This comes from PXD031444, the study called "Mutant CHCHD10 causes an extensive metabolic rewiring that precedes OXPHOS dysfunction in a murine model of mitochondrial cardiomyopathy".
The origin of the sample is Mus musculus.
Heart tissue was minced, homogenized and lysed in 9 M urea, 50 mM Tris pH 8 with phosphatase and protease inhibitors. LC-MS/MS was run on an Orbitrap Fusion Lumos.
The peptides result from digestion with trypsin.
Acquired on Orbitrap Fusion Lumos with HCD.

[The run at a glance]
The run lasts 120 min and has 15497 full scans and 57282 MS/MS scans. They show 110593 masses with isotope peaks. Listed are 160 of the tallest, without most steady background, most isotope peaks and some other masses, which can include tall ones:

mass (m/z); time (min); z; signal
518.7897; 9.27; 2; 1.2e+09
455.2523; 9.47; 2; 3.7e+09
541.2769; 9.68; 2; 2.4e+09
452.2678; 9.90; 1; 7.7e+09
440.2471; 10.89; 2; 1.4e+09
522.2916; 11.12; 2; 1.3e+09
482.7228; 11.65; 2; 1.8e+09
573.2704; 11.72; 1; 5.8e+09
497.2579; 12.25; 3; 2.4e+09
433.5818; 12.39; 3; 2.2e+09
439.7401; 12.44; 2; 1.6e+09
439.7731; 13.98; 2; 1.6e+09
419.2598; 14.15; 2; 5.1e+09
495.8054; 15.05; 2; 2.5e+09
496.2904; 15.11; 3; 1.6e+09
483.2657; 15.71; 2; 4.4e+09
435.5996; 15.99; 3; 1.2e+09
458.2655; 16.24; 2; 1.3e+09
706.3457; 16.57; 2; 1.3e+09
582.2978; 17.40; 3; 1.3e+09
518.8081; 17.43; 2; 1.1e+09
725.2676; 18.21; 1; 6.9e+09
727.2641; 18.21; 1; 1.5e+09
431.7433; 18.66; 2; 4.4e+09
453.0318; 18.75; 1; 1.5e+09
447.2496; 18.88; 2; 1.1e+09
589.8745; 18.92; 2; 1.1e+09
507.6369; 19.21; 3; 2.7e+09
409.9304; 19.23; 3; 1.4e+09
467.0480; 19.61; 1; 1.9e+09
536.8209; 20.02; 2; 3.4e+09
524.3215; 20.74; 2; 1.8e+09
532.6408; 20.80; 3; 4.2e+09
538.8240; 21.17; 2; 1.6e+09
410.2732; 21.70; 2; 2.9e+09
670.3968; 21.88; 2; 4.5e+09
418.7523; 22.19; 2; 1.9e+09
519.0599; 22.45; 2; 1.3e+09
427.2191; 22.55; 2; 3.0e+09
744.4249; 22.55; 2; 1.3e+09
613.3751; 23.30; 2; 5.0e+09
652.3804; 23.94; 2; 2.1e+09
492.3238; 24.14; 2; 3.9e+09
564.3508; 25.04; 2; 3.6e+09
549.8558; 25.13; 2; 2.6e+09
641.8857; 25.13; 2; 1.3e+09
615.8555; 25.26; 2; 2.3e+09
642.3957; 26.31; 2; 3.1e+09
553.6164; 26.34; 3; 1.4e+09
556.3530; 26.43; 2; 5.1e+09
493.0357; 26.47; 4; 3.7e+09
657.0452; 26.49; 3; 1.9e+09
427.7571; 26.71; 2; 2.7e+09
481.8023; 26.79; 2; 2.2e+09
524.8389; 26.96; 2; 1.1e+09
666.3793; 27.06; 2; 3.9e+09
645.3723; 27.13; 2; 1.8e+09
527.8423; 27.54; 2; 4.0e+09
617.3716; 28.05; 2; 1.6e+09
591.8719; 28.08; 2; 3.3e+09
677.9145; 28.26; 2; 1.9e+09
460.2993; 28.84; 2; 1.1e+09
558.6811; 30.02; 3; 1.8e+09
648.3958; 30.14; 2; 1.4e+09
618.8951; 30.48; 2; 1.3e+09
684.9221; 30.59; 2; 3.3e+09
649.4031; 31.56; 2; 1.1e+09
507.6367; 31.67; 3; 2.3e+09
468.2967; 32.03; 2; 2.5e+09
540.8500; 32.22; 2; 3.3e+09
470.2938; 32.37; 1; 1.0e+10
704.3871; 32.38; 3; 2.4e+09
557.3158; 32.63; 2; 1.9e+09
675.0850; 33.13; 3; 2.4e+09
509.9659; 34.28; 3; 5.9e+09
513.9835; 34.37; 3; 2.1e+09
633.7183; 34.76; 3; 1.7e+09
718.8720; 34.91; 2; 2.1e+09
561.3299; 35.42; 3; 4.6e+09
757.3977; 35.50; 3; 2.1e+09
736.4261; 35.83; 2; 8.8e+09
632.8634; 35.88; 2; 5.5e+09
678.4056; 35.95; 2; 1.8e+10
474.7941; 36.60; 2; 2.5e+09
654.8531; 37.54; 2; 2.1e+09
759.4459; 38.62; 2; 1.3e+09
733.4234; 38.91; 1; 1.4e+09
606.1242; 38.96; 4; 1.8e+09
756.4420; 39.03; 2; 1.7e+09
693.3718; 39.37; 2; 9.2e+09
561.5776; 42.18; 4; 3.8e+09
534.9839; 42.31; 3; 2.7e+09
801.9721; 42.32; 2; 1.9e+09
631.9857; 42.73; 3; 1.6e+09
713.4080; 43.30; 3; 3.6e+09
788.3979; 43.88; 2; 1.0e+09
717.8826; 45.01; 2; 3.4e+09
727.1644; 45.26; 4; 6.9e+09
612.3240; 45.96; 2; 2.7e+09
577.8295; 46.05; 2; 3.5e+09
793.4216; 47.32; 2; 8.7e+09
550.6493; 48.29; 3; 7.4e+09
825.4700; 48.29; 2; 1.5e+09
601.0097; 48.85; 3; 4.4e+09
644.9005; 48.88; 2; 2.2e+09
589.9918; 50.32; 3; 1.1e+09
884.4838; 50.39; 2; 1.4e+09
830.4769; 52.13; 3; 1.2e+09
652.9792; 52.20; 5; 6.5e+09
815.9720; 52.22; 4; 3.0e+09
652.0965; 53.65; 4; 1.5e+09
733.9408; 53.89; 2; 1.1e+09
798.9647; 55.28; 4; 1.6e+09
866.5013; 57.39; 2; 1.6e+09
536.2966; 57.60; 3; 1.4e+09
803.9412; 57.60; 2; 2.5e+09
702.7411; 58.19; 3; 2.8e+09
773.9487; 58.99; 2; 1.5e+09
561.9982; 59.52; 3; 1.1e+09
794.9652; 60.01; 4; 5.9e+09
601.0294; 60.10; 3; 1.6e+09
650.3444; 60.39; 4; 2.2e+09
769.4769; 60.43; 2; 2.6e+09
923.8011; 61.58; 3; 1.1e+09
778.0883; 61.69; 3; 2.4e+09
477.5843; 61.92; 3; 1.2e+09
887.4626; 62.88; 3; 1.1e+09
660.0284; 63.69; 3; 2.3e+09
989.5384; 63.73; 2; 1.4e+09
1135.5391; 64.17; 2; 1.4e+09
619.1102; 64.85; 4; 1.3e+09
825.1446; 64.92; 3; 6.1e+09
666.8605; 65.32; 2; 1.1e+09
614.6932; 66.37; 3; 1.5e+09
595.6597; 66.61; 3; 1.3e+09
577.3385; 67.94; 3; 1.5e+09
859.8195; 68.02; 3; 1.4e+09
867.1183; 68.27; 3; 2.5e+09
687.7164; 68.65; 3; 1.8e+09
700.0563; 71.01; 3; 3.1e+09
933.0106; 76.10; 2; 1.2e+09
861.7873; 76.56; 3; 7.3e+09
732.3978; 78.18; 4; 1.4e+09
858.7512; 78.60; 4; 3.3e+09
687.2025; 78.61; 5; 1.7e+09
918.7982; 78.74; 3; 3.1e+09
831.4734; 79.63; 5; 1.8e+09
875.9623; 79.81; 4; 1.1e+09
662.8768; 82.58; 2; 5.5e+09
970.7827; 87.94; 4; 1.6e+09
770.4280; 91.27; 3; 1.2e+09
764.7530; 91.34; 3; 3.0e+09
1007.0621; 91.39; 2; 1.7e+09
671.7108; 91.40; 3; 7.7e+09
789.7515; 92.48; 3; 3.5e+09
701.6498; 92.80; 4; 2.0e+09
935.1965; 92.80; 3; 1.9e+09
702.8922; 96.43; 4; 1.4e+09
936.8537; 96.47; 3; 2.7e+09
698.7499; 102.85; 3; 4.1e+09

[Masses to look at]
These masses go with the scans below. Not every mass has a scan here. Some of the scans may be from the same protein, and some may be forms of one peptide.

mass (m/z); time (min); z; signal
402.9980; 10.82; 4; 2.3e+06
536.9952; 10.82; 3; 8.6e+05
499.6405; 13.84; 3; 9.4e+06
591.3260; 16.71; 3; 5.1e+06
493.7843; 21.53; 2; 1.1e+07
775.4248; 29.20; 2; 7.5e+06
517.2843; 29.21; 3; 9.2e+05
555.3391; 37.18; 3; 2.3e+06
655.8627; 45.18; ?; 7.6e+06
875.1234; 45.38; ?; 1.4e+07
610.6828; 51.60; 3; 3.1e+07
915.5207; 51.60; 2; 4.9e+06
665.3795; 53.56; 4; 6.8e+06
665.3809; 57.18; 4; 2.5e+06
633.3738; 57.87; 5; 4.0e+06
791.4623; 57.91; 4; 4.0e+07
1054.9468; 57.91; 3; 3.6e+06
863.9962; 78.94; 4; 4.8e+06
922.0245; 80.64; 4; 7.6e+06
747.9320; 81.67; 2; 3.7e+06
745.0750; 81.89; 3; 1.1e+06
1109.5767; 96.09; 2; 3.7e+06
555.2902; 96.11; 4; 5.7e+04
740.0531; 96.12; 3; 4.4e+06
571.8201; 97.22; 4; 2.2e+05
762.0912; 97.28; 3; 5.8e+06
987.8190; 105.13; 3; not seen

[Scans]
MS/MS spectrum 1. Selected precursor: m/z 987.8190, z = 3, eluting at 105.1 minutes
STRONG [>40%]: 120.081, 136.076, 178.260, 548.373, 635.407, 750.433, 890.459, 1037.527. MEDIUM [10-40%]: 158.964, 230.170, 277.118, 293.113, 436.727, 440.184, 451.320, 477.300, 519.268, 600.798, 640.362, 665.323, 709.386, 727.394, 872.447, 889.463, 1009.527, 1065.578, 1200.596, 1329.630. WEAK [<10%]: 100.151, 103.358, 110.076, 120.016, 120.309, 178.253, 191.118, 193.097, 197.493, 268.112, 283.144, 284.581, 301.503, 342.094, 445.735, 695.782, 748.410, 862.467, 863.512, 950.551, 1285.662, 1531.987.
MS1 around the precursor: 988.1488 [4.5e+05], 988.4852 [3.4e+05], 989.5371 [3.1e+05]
Rank 1: [TMTpro]-TAYSYFYEAFEGYDSIDSPK[TMTpro] [99%]
Assignments: 120.081 is imm(F), 136.076 is imm(Y), 277.118 is internal-FE, 293.113 is internal-YE, 440.184 is internal-FYE, 451.320 is y1, 477.300 is b2, 548.373 is y2, 635.407 is y3, 640.362 is b3, 709.386 is b4-H2O, 727.394 is b4, 750.433 is y4, 862.467 is a5, 863.512 is y5, 872.447 is b5-H2O, 890.459 is b5, 950.551 is y6, 1009.527 is a6, 1037.527 is b6, 1065.578 is y7, 1200.596 is b7, 1285.662 is y9, 1329.630 is b8

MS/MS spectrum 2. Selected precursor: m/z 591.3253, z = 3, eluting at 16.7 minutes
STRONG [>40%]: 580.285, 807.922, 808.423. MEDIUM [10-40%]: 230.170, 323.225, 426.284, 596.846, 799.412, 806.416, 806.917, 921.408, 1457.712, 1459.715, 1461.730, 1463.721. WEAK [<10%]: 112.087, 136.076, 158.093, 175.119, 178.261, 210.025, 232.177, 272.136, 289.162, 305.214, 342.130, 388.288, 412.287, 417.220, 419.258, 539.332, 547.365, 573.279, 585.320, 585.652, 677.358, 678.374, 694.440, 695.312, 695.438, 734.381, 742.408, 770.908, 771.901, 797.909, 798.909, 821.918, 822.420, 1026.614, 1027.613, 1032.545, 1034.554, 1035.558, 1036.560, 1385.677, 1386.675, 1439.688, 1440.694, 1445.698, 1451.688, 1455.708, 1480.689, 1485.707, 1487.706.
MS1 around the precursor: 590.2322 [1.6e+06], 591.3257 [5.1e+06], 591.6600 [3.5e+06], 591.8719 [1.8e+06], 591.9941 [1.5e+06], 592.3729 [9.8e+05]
Rank 1: [TMTpro]-NK[TMTpro]PEDYQGGR [99%]
Assignments: 112.087 is imm(R-NH3), 136.076 is imm(Y), 158.093 is y1-NH3, 175.119 is y1, 272.136 is y3-NH3, 289.162 is y3, 305.214 is cleaved tag, 342.130 is internal-PED, 417.220 is y4, 419.258 is b1, 426.284 is b2++, 539.332 is b4++, 580.285 is y5, 585.320 is parent-H2O+++, 585.652 is parent-NH3+++, 596.846 is b5++, 677.358 is y9++, 678.374 is b6++, 695.312 is y6, 742.408 is b7++, 921.408 is y8

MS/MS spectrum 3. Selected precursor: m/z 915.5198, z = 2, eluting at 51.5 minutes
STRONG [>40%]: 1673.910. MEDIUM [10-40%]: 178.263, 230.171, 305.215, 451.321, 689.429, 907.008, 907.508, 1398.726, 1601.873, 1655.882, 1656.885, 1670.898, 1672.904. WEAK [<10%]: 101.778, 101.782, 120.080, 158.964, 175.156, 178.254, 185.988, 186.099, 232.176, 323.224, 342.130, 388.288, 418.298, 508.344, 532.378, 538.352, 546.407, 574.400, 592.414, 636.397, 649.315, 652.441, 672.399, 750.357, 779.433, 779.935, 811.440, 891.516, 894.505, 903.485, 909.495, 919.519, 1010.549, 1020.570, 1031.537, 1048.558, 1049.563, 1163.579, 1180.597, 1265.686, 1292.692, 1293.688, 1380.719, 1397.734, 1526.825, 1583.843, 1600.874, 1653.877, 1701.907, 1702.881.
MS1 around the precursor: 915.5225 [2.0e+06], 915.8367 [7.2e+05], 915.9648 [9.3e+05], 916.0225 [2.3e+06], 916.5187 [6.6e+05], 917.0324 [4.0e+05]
Rank 1: [TMTpro]-LRDTEEMLSK[TMTpro] [99%]
Assignments: 305.215 is cleaved tag, 418.298 is b1, 451.321 is y1, 538.352 is y2, 546.407 is a2, 574.400 is b2, 672.399 is b3-NH3, 689.429 is b3, 894.505 is y5-NH3, 907.008 is parent-NH3++, 907.508 is parent-NH3++ isotope, 919.519 is b5, 1020.570 is a6, 1031.537 is b6-NH3, 1048.558 is b6, 1049.563 is b6 isotope, 1292.692 is b8

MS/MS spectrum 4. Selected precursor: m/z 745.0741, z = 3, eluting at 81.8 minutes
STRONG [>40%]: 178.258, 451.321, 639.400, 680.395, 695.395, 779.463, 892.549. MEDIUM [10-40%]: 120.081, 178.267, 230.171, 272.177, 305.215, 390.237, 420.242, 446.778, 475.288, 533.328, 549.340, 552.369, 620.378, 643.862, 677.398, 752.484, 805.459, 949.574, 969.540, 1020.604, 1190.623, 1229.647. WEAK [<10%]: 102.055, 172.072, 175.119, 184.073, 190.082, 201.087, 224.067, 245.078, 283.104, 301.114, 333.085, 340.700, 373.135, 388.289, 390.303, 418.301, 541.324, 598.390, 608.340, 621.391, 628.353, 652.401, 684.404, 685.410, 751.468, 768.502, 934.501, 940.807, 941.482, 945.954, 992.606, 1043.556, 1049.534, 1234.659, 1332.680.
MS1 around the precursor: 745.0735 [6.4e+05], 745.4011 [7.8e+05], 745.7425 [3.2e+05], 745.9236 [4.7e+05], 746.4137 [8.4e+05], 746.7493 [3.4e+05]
Rank 1: [TMTpro]-DIFVLGAEDGC[Carbamidomethyl]ISTK[TMTpro] [99%]
Assignments: 102.055 is imm(E), 120.081 is imm(F), 201.087 is internal-AE, 245.078 is internal-ED, 305.215 is cleaved tag, 333.085 is internal-DGC[Carbamidomethyl], 373.135 is internal-GAED, 420.242 is b1, 451.321 is y1, 533.328 is b2, 552.369 is y2, 621.391 is y3-H2O, 639.400 is y3, 652.401 is a3, 680.395 is b3, 751.468 is a4, 752.484 is y4, 779.463 is b4, 892.549 is b5, 949.574 is b6, 969.540 is y6, 992.606 is a7, 1020.604 is b7

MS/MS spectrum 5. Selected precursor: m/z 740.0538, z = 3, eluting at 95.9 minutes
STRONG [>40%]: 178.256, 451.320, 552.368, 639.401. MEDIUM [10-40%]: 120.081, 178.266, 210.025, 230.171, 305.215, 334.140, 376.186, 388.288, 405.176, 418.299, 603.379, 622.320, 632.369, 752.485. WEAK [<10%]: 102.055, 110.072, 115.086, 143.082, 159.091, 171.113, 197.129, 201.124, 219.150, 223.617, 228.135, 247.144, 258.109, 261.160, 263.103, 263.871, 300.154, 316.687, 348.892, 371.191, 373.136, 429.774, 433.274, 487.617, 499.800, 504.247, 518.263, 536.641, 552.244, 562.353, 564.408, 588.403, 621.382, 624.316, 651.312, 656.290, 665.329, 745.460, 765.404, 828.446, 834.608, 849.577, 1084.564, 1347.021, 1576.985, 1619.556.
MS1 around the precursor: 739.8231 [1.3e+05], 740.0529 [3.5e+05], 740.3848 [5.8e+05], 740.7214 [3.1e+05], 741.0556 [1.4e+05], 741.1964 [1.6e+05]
Compared with scan 4, the neutral mass is about 15.06 Da lighter. Shared peaks include that scan's y1, y2, y3 and y4. Shifted by that mass: scan 4's b1 to 405.176 (b4 here), b2 to 518.263 (b5 here), b3 to 665.329 (b6 here).
Rank 1: AAFDIFVLGAEDGC[Carbamidomethyl]ISTK[TMTpro] [99%]
Assignments: 102.055 is imm(E), 115.086 is a2, 120.081 is imm(F), 143.082 is b2, 171.113 is internal-LG, 201.124 is internal-IS, 219.150 is internal-FV-CO, 247.144 is internal-FV, 258.109 is internal-GAE, 261.160 is internal-IF, 263.103 is internal-FD, 305.215 is cleaved tag, 334.140 is internal-AFD, 371.191 is internal-LGAE, 373.136 is internal-GAED, 376.186 is internal-FDI, 405.176 is b4, 451.320 is y1, 518.263 is b5, 552.368 is y2, 639.401 is y3, 665.329 is b6, 752.485 is y4, 1084.564 is y7

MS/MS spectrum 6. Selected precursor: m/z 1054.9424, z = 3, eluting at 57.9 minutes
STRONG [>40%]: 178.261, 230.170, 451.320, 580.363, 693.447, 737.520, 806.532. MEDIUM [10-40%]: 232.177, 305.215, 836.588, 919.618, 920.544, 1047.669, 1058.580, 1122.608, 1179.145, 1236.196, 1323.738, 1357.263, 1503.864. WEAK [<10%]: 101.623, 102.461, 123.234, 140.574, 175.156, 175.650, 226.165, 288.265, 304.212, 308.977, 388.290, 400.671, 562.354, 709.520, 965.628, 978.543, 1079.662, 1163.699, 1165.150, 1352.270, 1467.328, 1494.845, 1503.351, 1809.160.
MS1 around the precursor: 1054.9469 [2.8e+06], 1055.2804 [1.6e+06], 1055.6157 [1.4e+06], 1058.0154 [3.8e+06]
Rank 1: [TMTpro]-K[TMTpro]VENEDMNK[TMTpro]DQILLEK[TMTpro] [99%]
Assignments: 226.165 is y1++, 305.215 is cleaved tag, 451.320 is y1, 562.354 is y2-H2O, 580.363 is y2, 693.447 is y3, 709.520 is a1, 737.520 is b1, 806.532 is y4, 836.588 is b2, 919.618 is y5, 920.544 is y10++, 965.628 is b3, 1047.669 is y6, 1058.580 is b10++, 1079.662 is b4, 1122.608 is b11++, 1179.145 is b12++, 1323.738 is b6

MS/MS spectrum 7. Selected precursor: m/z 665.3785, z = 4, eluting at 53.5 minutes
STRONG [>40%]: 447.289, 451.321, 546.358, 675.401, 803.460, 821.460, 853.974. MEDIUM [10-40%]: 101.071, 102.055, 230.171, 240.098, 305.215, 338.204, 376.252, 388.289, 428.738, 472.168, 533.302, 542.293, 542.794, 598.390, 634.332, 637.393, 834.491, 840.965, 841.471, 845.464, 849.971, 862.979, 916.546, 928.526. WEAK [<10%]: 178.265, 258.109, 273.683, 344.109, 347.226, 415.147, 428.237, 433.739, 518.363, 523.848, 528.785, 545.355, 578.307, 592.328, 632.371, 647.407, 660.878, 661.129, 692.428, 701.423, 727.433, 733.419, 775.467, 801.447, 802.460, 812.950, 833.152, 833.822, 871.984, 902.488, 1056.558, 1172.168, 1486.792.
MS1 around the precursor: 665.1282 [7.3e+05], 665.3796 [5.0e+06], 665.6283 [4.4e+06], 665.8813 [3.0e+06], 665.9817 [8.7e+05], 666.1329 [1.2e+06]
Rank 1: [TMTpro]-AAVEQLTE[Dehydrated]EQK[TMTpro]NEFK[TMTpro] [45%]; [TMTpro]-AAVEQLTEE[Dehydrated]QK[TMTpro]NEFK[TMTpro] [40%]; [TMTpro]-AAVEQLT[Dehydrated]EEQK[TMTpro]NEFK[TMTpro] [5%]
Localization is not certain.
Assignments (first sequence): 101.071 is imm(Q), 102.055 is imm(E), 240.098 is internal-EQ-H2O, 258.109 is internal-EQ, 305.215 is cleaved tag, 376.252 is b1, 447.289 is b2, 451.321 is y1, 518.363 is a3, 546.358 is b3, 598.390 is y2, 637.393 is y5++, 647.407 is a4, 660.878 is parent-H2O++++, 661.129 is parent-NH3++++, 675.401 is b4, 701.423 is y6++, 727.433 is y3, 775.467 is a5, 801.447 is internal-E[Dehydrated]EQK[TMTpro], 803.460 is b5, 812.950 is y8-NH3++, 821.460 is y8++, 841.471 is y4, 862.979 is y9-H2O++, 871.984 is y9++, 916.546 is b6, 928.526 is y10++

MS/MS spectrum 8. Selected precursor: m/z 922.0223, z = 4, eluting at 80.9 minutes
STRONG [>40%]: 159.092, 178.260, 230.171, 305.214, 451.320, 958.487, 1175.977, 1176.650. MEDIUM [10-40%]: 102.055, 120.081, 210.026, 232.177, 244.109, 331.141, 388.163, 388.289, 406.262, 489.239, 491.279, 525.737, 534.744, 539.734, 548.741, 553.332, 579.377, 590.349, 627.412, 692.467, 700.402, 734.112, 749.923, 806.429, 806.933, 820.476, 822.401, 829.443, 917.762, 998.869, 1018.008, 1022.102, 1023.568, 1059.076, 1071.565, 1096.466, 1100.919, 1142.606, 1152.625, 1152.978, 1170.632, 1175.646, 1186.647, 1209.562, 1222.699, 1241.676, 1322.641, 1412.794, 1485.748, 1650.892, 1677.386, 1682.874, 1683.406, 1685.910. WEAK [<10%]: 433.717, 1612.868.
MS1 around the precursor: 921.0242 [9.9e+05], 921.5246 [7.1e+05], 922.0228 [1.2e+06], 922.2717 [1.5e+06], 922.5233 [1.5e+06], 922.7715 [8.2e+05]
Rank 1: [TMTpro]-TFFEELAVEDK[TMTpro]QAGEEEK[TMTpro]LQK[TMTpro] [99%]
Assignments: 102.055 is imm(E), 120.081 is imm(F), 305.214 is cleaved tag, 406.262 is b1, 451.320 is y1, 553.332 is b2, 579.377 is y2, 627.412 is y5++, 692.467 is y3, 700.402 is b3, 734.112 is y11+++, 820.476 is y9++, 829.443 is b4, 917.762 is parent-NH3++++, 958.487 is b5, 1023.568 is b12++, 1059.076 is b13++, 1071.565 is b6, 1142.606 is b7, 1222.699 is y13++, 1241.676 is b8, 1485.748 is b10

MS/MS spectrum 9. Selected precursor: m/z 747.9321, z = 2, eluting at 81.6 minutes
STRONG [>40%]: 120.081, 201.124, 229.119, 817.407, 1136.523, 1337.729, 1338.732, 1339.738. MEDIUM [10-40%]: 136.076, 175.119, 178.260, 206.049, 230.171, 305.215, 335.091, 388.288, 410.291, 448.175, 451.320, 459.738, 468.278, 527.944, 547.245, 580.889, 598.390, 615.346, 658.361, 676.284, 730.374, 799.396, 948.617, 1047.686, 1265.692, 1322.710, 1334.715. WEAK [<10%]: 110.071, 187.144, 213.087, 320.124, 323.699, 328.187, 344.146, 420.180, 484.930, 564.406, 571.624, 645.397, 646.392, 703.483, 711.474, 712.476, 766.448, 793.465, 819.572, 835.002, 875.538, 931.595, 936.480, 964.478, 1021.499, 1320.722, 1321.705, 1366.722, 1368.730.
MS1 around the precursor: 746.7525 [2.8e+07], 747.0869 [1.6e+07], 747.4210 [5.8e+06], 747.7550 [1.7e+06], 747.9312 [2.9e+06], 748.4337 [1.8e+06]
Rank 1: no peptide assigned

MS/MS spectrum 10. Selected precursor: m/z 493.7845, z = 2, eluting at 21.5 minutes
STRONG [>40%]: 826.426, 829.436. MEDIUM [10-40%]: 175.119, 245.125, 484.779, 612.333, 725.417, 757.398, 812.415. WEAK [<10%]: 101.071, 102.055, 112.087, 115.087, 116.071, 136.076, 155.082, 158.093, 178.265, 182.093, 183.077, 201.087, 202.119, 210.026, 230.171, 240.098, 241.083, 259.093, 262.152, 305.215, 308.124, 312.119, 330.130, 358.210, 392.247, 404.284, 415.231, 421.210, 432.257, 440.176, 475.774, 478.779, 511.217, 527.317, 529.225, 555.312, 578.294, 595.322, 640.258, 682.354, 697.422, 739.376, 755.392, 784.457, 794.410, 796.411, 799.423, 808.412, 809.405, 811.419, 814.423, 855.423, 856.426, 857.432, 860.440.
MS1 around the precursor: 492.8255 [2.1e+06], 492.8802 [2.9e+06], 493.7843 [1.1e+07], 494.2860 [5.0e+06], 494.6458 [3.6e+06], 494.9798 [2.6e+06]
Rank 1: none found

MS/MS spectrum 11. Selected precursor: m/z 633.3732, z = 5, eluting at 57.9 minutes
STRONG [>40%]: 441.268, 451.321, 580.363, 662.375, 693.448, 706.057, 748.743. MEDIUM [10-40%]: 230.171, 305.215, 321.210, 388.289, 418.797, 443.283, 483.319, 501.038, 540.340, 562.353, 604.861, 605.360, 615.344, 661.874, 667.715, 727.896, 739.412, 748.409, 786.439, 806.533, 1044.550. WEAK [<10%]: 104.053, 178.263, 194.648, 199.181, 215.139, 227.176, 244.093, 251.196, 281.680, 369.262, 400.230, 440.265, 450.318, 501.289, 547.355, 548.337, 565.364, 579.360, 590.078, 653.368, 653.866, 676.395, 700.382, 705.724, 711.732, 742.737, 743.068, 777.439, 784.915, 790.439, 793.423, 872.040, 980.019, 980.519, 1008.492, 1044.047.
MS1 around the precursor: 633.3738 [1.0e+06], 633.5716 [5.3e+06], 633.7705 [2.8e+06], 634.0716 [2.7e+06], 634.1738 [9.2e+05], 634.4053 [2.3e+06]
The same neutral mass as scan 6, in a different charge state and at about the same time. Shared peaks include scan 6's y1, y2, y3 and y4.
Rank 1: [TMTpro]-K[TMTpro]VENEDMNK[TMTpro]DQILLEK[TMTpro] [99%]
Assignments: 104.053 is imm(M), 199.181 is internal-IL-CO, 227.176 is internal-IL, 244.093 is internal-EN, 281.680 is y2-H2O++, 305.215 is cleaved tag, 369.262 is b1++, 418.797 is b2++, 451.321 is y1, 483.319 is b3++, 540.340 is b4++, 547.355 is internal-NK[TMTpro], 548.337 is internal-K[TMTpro]D, 562.353 is y2-H2O, 580.363 is y2, 604.861 is b5++, 605.360 is b5++ isotope, 653.368 is b6-H2O++, 653.866 is b6-NH3++, 662.375 is b6++, 667.715 is b9+++, 676.395 is internal-K[TMTpro]DQ, 693.448 is y3, 706.057 is b10+++, 727.896 is b7++, 748.743 is b11+++, 784.915 is b8++, 786.439 is b12+++, 790.439 is internal-NK[TMTpro]DQ, 793.423 is internal-DMNK[TMTpro], 806.533 is y4

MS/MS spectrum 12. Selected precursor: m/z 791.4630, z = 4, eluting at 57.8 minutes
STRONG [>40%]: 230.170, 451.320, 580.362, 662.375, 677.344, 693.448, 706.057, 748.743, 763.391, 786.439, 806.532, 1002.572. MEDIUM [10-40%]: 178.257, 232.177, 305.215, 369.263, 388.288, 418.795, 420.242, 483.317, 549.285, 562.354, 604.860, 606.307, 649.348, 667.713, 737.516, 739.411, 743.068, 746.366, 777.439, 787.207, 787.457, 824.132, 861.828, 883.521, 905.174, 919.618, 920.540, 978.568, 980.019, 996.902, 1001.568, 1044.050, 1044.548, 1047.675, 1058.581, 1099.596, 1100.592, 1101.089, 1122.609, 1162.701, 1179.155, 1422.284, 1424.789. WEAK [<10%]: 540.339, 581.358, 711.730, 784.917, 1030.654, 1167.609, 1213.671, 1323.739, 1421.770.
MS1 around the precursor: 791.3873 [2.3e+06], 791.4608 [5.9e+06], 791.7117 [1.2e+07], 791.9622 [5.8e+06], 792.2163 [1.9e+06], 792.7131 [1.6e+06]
The same neutral mass as scan 11, at another charge and at about the same time. Recurring here: that scan's b9+++, b10+++, b11+++, b12+++, y1, y2, y3 and y4.
Rank 1: [TMTpro]-K[TMTpro]VENEDMNK[TMTpro]DQILLEK[TMTpro] [99%]
Assignments: 305.215 is cleaved tag, 369.263 is b1++, 418.795 is b2++, 451.320 is y1, 483.317 is b3++, 540.339 is b4++, 562.354 is y2-H2O, 580.362 is y2, 604.860 is b5++, 662.375 is b6++, 667.713 is b9+++, 693.448 is y3, 706.057 is b10+++, 737.516 is b1, 748.743 is b11+++, 784.917 is b8++, 786.439 is b12+++, 787.207 is parent-NH3++++, 787.457 is parent-NH3++++ isotope, 806.532 is y4, 824.132 is b13+++, 861.828 is b14+++, 919.618 is y5, 920.540 is y10++, 1030.654 is y6-NH3, 1047.675 is y6, 1058.581 is b10++, 1099.596 is y13++, 1122.609 is b11++, 1162.701 is y7, 1179.155 is b12++, 1323.739 is b6

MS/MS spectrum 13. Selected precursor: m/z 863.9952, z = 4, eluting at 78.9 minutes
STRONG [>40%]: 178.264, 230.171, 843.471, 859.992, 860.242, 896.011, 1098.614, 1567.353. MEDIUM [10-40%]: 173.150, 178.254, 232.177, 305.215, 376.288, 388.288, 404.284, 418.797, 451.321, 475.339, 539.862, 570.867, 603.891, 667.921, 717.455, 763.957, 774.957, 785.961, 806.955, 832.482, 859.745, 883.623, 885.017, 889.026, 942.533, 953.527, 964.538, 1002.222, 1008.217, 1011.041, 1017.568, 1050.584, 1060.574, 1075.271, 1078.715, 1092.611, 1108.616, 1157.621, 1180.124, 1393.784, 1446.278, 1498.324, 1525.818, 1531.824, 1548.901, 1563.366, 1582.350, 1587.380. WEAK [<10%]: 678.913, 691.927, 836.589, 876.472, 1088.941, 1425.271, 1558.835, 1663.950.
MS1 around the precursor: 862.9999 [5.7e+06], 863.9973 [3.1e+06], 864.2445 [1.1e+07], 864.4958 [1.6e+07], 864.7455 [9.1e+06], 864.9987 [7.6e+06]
Rank 1: [TMTpro]-VQWIFFGSFIFGLLHESEQK[TMTpro]K[TMTpro] [70%]
Assignments: 305.215 is cleaved tag, 376.288 is a1, 404.284 is b1, 451.321 is y1, 570.867 is y4++, 859.745 is parent-NH3++++, 883.623 is y2, 889.026 is y10++, 1108.616 is b6-NH3

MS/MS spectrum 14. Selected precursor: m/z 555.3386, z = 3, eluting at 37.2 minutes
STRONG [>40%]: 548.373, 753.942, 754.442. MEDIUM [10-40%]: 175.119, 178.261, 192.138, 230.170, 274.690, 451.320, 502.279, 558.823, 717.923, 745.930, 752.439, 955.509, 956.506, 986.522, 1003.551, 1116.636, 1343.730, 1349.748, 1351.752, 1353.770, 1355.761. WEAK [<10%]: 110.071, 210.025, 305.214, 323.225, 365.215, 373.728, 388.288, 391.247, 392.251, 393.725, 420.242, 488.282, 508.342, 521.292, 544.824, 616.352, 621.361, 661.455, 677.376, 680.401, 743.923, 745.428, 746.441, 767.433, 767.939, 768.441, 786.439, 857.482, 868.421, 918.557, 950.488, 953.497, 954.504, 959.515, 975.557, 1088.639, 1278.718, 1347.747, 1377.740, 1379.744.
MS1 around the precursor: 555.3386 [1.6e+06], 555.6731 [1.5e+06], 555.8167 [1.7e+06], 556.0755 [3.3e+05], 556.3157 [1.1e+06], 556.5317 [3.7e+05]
Rank 1: [TMTpro]-GLRDGAELPK[TMTpro] [65%]
Assignments: 274.690 is y2++, 305.214 is cleaved tag, 365.215 is b4-NH3++, 373.728 is b4++, 393.725 is b5-NH3++, 451.320 is y1, 502.279 is b7++, 548.373 is y2, 558.823 is b8++, 661.455 is y3, 746.441 is b4, 786.439 is b5-NH3, 857.482 is b6-NH3, 918.557 is y6, 975.557 is a7, 986.522 is b7-NH3, 1003.551 is b7, 1088.639 is a8, 1116.636 is b8

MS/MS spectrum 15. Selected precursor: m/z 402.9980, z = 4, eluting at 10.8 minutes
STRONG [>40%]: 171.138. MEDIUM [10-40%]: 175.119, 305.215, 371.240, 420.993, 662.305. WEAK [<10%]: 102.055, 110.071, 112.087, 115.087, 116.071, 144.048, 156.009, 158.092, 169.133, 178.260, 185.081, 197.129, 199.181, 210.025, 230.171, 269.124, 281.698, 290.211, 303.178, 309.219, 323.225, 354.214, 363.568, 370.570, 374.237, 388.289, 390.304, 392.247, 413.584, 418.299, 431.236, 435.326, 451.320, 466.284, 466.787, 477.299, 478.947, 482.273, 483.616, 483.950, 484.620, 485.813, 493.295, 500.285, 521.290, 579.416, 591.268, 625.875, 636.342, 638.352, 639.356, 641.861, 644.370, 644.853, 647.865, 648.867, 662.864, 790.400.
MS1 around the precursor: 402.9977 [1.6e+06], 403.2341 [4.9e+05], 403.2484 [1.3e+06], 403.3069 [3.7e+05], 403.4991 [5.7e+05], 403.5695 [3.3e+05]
Rank 1: [TMTpro]-SEK[TMTpro]REPVR [99%]
Assignments: 102.055 is imm(E), 112.087 is imm(R-NH3), 158.092 is y1-NH3, 175.119 is y1, 305.215 is cleaved tag, 354.214 is y3-NH3, 363.568 is y6+++, 370.570 is b4+++, 371.240 is y3, 392.247 is b1, 413.584 is b5+++, 477.299 is b3++, 482.273 is y4-H2O, 493.295 is a2, 500.285 is y4, 521.290 is b2, 639.356 is y5-NH3

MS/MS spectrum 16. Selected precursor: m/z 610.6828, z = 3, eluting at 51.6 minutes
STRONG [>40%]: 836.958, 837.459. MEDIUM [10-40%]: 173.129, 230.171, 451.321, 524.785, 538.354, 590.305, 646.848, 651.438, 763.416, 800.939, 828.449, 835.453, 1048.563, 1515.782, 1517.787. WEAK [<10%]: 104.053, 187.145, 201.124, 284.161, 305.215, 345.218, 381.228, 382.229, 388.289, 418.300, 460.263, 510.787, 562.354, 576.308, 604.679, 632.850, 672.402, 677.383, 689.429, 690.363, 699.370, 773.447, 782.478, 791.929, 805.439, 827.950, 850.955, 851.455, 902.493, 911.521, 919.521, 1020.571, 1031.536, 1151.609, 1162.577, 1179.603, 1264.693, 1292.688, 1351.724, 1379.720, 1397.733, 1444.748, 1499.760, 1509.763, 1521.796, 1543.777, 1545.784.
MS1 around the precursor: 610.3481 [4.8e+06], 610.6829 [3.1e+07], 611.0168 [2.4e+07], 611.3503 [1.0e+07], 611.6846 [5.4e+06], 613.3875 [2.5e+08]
The same neutral mass as scan 3, in a different charge state and at about the same time. Shared peaks include scan 3's b1, b3, b5, b6, b8, y1 and y2.
Rank 1: [TMTpro]-LRDTEEMLSK[TMTpro] [99%]
Assignments: 104.053 is imm(M), 305.215 is cleaved tag, 345.218 is b3++, 418.300 is b1, 451.321 is y1, 460.263 is b5++, 524.785 is b6++, 538.354 is y2, 590.305 is b7++, 604.679 is parent-H2O+++, 646.848 is b8++, 651.438 is y3, 672.402 is b3-NH3, 689.429 is b3, 690.363 is b9++, 773.447 is b4-NH3, 782.478 is y4, 902.493 is b5-NH3, 911.521 is y5, 919.521 is b5, 1020.571 is a6, 1031.536 is b6-NH3, 1048.563 is b6, 1151.609 is a7, 1162.577 is b7-NH3, 1179.603 is b7, 1264.693 is a8, 1292.688 is b8, 1351.724 is a9, 1379.720 is b9

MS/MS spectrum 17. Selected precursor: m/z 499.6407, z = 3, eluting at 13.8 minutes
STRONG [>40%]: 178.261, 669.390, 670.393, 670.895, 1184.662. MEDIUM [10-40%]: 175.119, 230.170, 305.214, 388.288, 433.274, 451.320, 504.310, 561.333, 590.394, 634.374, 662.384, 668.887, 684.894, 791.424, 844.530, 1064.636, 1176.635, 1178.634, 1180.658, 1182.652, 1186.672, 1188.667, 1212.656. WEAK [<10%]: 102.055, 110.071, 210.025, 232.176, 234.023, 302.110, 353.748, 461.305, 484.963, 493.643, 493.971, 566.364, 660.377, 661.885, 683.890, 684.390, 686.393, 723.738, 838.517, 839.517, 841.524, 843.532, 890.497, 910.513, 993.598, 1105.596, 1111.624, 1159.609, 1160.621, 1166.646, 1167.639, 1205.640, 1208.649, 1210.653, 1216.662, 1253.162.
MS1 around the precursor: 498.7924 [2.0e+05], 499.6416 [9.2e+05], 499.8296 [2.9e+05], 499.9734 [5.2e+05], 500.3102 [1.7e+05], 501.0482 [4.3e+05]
Rank 1: [TMTpro]-QAGTEVK[TMTpro]R [99%]
Assignments: 102.055 is imm(E), 175.119 is y1, 305.214 is cleaved tag, 353.748 is y3++, 433.274 is b1, 493.643 is parent-H2O+++, 493.971 is parent-NH3+++, 504.310 is b2, 561.333 is b3, 590.394 is y2-NH3, 662.384 is b4, 791.424 is b5, 890.497 is b6, 993.598 is y6, 1064.636 is y7

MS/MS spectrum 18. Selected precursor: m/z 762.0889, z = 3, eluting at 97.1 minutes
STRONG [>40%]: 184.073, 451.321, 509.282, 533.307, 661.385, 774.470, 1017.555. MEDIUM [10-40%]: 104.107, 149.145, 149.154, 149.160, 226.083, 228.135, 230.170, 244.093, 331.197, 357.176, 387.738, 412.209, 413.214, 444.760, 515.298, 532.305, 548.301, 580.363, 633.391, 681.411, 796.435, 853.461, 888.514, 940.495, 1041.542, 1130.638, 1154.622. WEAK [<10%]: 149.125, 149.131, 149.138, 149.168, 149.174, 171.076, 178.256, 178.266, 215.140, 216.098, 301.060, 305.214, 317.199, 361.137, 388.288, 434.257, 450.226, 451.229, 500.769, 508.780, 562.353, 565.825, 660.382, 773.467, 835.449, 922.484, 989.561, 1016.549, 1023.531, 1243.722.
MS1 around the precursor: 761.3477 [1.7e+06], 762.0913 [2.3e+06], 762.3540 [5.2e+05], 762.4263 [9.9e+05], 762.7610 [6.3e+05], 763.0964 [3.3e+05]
Rank 1: [TMTpro]-ENIINELLTSGDTEK[TMTpro] [99%]
Assignments: 215.140 is internal-LT, 216.098 is internal-NE-CO, 226.083 is internal-NE-H2O, 228.135 is internal-NI, 244.093 is internal-NE, 305.214 is cleaved tag, 357.176 is internal-INE, 361.137 is internal-TSGD, 434.257 is b1, 451.321 is y1, 548.301 is b2, 562.353 is y2-H2O, 580.363 is y2, 633.391 is a3, 661.385 is b3, 681.411 is y3, 774.470 is b4, 796.435 is y4, 835.449 is y5-H2O, 853.461 is y5, 888.514 is b5, 922.484 is y6-H2O, 940.495 is y6, 989.561 is a6, 1017.555 is b6, 1023.531 is y7-H2O, 1041.542 is y7, 1130.638 is b7, 1154.622 is y8, 1243.722 is b8

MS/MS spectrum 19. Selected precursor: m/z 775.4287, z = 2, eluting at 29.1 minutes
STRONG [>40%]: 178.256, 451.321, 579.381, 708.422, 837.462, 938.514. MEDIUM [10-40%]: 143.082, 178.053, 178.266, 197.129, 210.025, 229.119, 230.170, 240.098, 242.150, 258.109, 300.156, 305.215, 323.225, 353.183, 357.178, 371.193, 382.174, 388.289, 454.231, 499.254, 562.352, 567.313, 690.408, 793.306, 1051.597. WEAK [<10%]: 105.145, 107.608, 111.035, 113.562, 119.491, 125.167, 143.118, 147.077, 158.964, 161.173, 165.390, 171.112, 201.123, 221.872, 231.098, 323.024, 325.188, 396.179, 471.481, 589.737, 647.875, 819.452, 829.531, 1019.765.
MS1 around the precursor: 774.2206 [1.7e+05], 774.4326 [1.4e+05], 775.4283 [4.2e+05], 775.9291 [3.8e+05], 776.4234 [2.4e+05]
Rank 1: AAVEQLTEEQK[TMTpro] [99%]
Assignments: 143.082 is b2, 143.118 is internal-AV-CO, 171.112 is internal-AV, 201.123 is internal-VE-CO, 229.119 is internal-VE, 231.098 is internal-TE, 240.098 is internal-EQ-H2O, 242.150 is b3, 258.109 is internal-EQ, 300.156 is internal-AVE, 305.215 is cleaved tag, 353.183 is b4-H2O, 357.178 is internal-VEQ, 371.193 is b4, 451.321 is y1, 499.254 is b5, 562.352 is y2-NH3, 579.381 is y2, 690.408 is y3-H2O, 708.422 is y3, 819.452 is y4-H2O, 837.462 is y4, 938.514 is y5, 1051.597 is y6

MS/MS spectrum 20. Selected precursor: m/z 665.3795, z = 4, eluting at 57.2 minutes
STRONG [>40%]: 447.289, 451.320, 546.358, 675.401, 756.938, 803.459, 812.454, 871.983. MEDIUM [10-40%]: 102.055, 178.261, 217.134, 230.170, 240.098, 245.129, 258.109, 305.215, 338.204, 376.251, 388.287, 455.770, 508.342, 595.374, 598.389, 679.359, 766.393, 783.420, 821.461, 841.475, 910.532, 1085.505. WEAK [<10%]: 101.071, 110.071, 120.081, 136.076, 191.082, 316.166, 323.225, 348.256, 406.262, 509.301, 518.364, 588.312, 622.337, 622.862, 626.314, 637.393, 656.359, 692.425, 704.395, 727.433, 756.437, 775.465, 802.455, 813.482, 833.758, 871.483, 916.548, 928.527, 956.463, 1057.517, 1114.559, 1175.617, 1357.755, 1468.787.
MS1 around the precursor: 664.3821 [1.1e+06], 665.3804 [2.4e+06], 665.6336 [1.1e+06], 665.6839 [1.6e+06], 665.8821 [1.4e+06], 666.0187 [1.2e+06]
Rank 1: [TMTpro]-AAVEQLTEE[Dehydrated]QK[TMTpro]NEFK[TMTpro] [80%]; [TMTpro]-AAVEQLTE[Dehydrated]EQK[TMTpro]NEFK[TMTpro] [5%]
Localization is not certain.
Assignments (first sequence): 101.071 is imm(Q), 102.055 is imm(E), 120.081 is imm(F), 240.098 is internal-E[Dehydrated]Q, 258.109 is internal-EQ, 305.215 is cleaved tag, 348.256 is a1, 376.251 is b1, 447.289 is b2, 451.320 is y1, 518.364 is a3, 546.358 is b3, 598.389 is y2, 637.393 is y5++, 675.401 is b4, 727.433 is y3, 756.938 is y7++, 775.465 is a5, 803.459 is b5, 812.454 is y8-H2O++, 821.461 is y8++, 841.475 is y4, 871.983 is y9++, 916.548 is b6, 928.527 is y10++

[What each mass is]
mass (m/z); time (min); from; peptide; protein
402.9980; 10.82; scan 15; [TMTpro]-SEK[TMTpro]REPVR; Ubxn4
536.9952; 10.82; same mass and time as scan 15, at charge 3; [TMTpro]-SEK[TMTpro]REPVR; Ubxn4
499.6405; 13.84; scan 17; [TMTpro]-QAGTEVK[TMTpro]R; Ubxn4
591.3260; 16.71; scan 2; [TMTpro]-NK[TMTpro]PEDYQGGR; Pdia6
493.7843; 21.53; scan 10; not assigned; -
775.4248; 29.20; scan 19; AAVEQLTEEQK[TMTpro]; Tnnc1
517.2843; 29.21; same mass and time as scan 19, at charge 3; AAVEQLTEEQK[TMTpro]; Tnnc1
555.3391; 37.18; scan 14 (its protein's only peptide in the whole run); [TMTpro]-GLRDGAELPK[TMTpro] (uncertain); Nkiras2, if the peptide is right (rests on one peptide)
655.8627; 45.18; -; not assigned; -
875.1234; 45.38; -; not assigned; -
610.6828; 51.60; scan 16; [TMTpro]-LRDTEEMLSK[TMTpro]; Chmp4b
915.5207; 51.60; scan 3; [TMTpro]-LRDTEEMLSK[TMTpro]; Chmp4b
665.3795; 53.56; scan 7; [TMTpro]-AAVEQLTE[Dehydrated]EQK[TMTpro]NEFK[TMTpro] (site uncertain); Tnnc1
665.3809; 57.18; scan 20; [TMTpro]-AAVEQLTEE[Dehydrated]QK[TMTpro]NEFK[TMTpro] (site uncertain); Tnnc1
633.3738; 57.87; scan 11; [TMTpro]-K[TMTpro]VENEDMNK[TMTpro]DQILLEK[TMTpro]; Septin2
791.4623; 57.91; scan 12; [TMTpro]-K[TMTpro]VENEDMNK[TMTpro]DQILLEK[TMTpro]; Septin2
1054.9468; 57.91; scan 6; [TMTpro]-K[TMTpro]VENEDMNK[TMTpro]DQILLEK[TMTpro]; Septin2
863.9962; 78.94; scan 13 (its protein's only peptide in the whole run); [TMTpro]-VQWIFFGSFIFGLLHESEQK[TMTpro]K[TMTpro] (uncertain); Nlrp4a (or a close relative), if the peptide is right (rests on one peptide)
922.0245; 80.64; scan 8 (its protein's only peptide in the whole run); [TMTpro]-TFFEELAVEDK[TMTpro]QAGEEEK[TMTpro]LQK[TMTpro]; Abcf1 (rests on one peptide)
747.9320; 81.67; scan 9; not assigned; -
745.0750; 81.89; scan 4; [TMTpro]-DIFVLGAEDGC[Carbamidomethyl]ISTK[TMTpro]; Tnnc1
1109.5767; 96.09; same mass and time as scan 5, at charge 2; AAFDIFVLGAEDGC[Carbamidomethyl]ISTK[TMTpro]; Tnnc1
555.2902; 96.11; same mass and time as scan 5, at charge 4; AAFDIFVLGAEDGC[Carbamidomethyl]ISTK[TMTpro]; Tnnc1
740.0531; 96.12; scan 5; AAFDIFVLGAEDGC[Carbamidomethyl]ISTK[TMTpro]; Tnnc1
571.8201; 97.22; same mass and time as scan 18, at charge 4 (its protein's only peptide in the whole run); [TMTpro]-ENIINELLTSGDTEK[TMTpro]; Fastkd2 (rests on one peptide)
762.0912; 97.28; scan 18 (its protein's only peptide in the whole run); [TMTpro]-ENIINELLTSGDTEK[TMTpro]; Fastkd2 (rests on one peptide)
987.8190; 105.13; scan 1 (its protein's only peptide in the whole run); [TMTpro]-TAYSYFYEAFEGYDSIDSPK[TMTpro]; Psmd11 (rests on one peptide)

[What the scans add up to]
- Scans 4, 5, 7, 19 and 20: 4 peptides of Troponin C, slow skeletal and cardiac muscles (Tnnc1, P19123). These scans cover residues 7-39 of its 161 residues.
- Scans 15 and 17: 2 peptides of UBX domain-containing protein 4 (Ubxn4, Q8VCH8). These scans cover residues 300-307 and 458-465 of its 506 residues.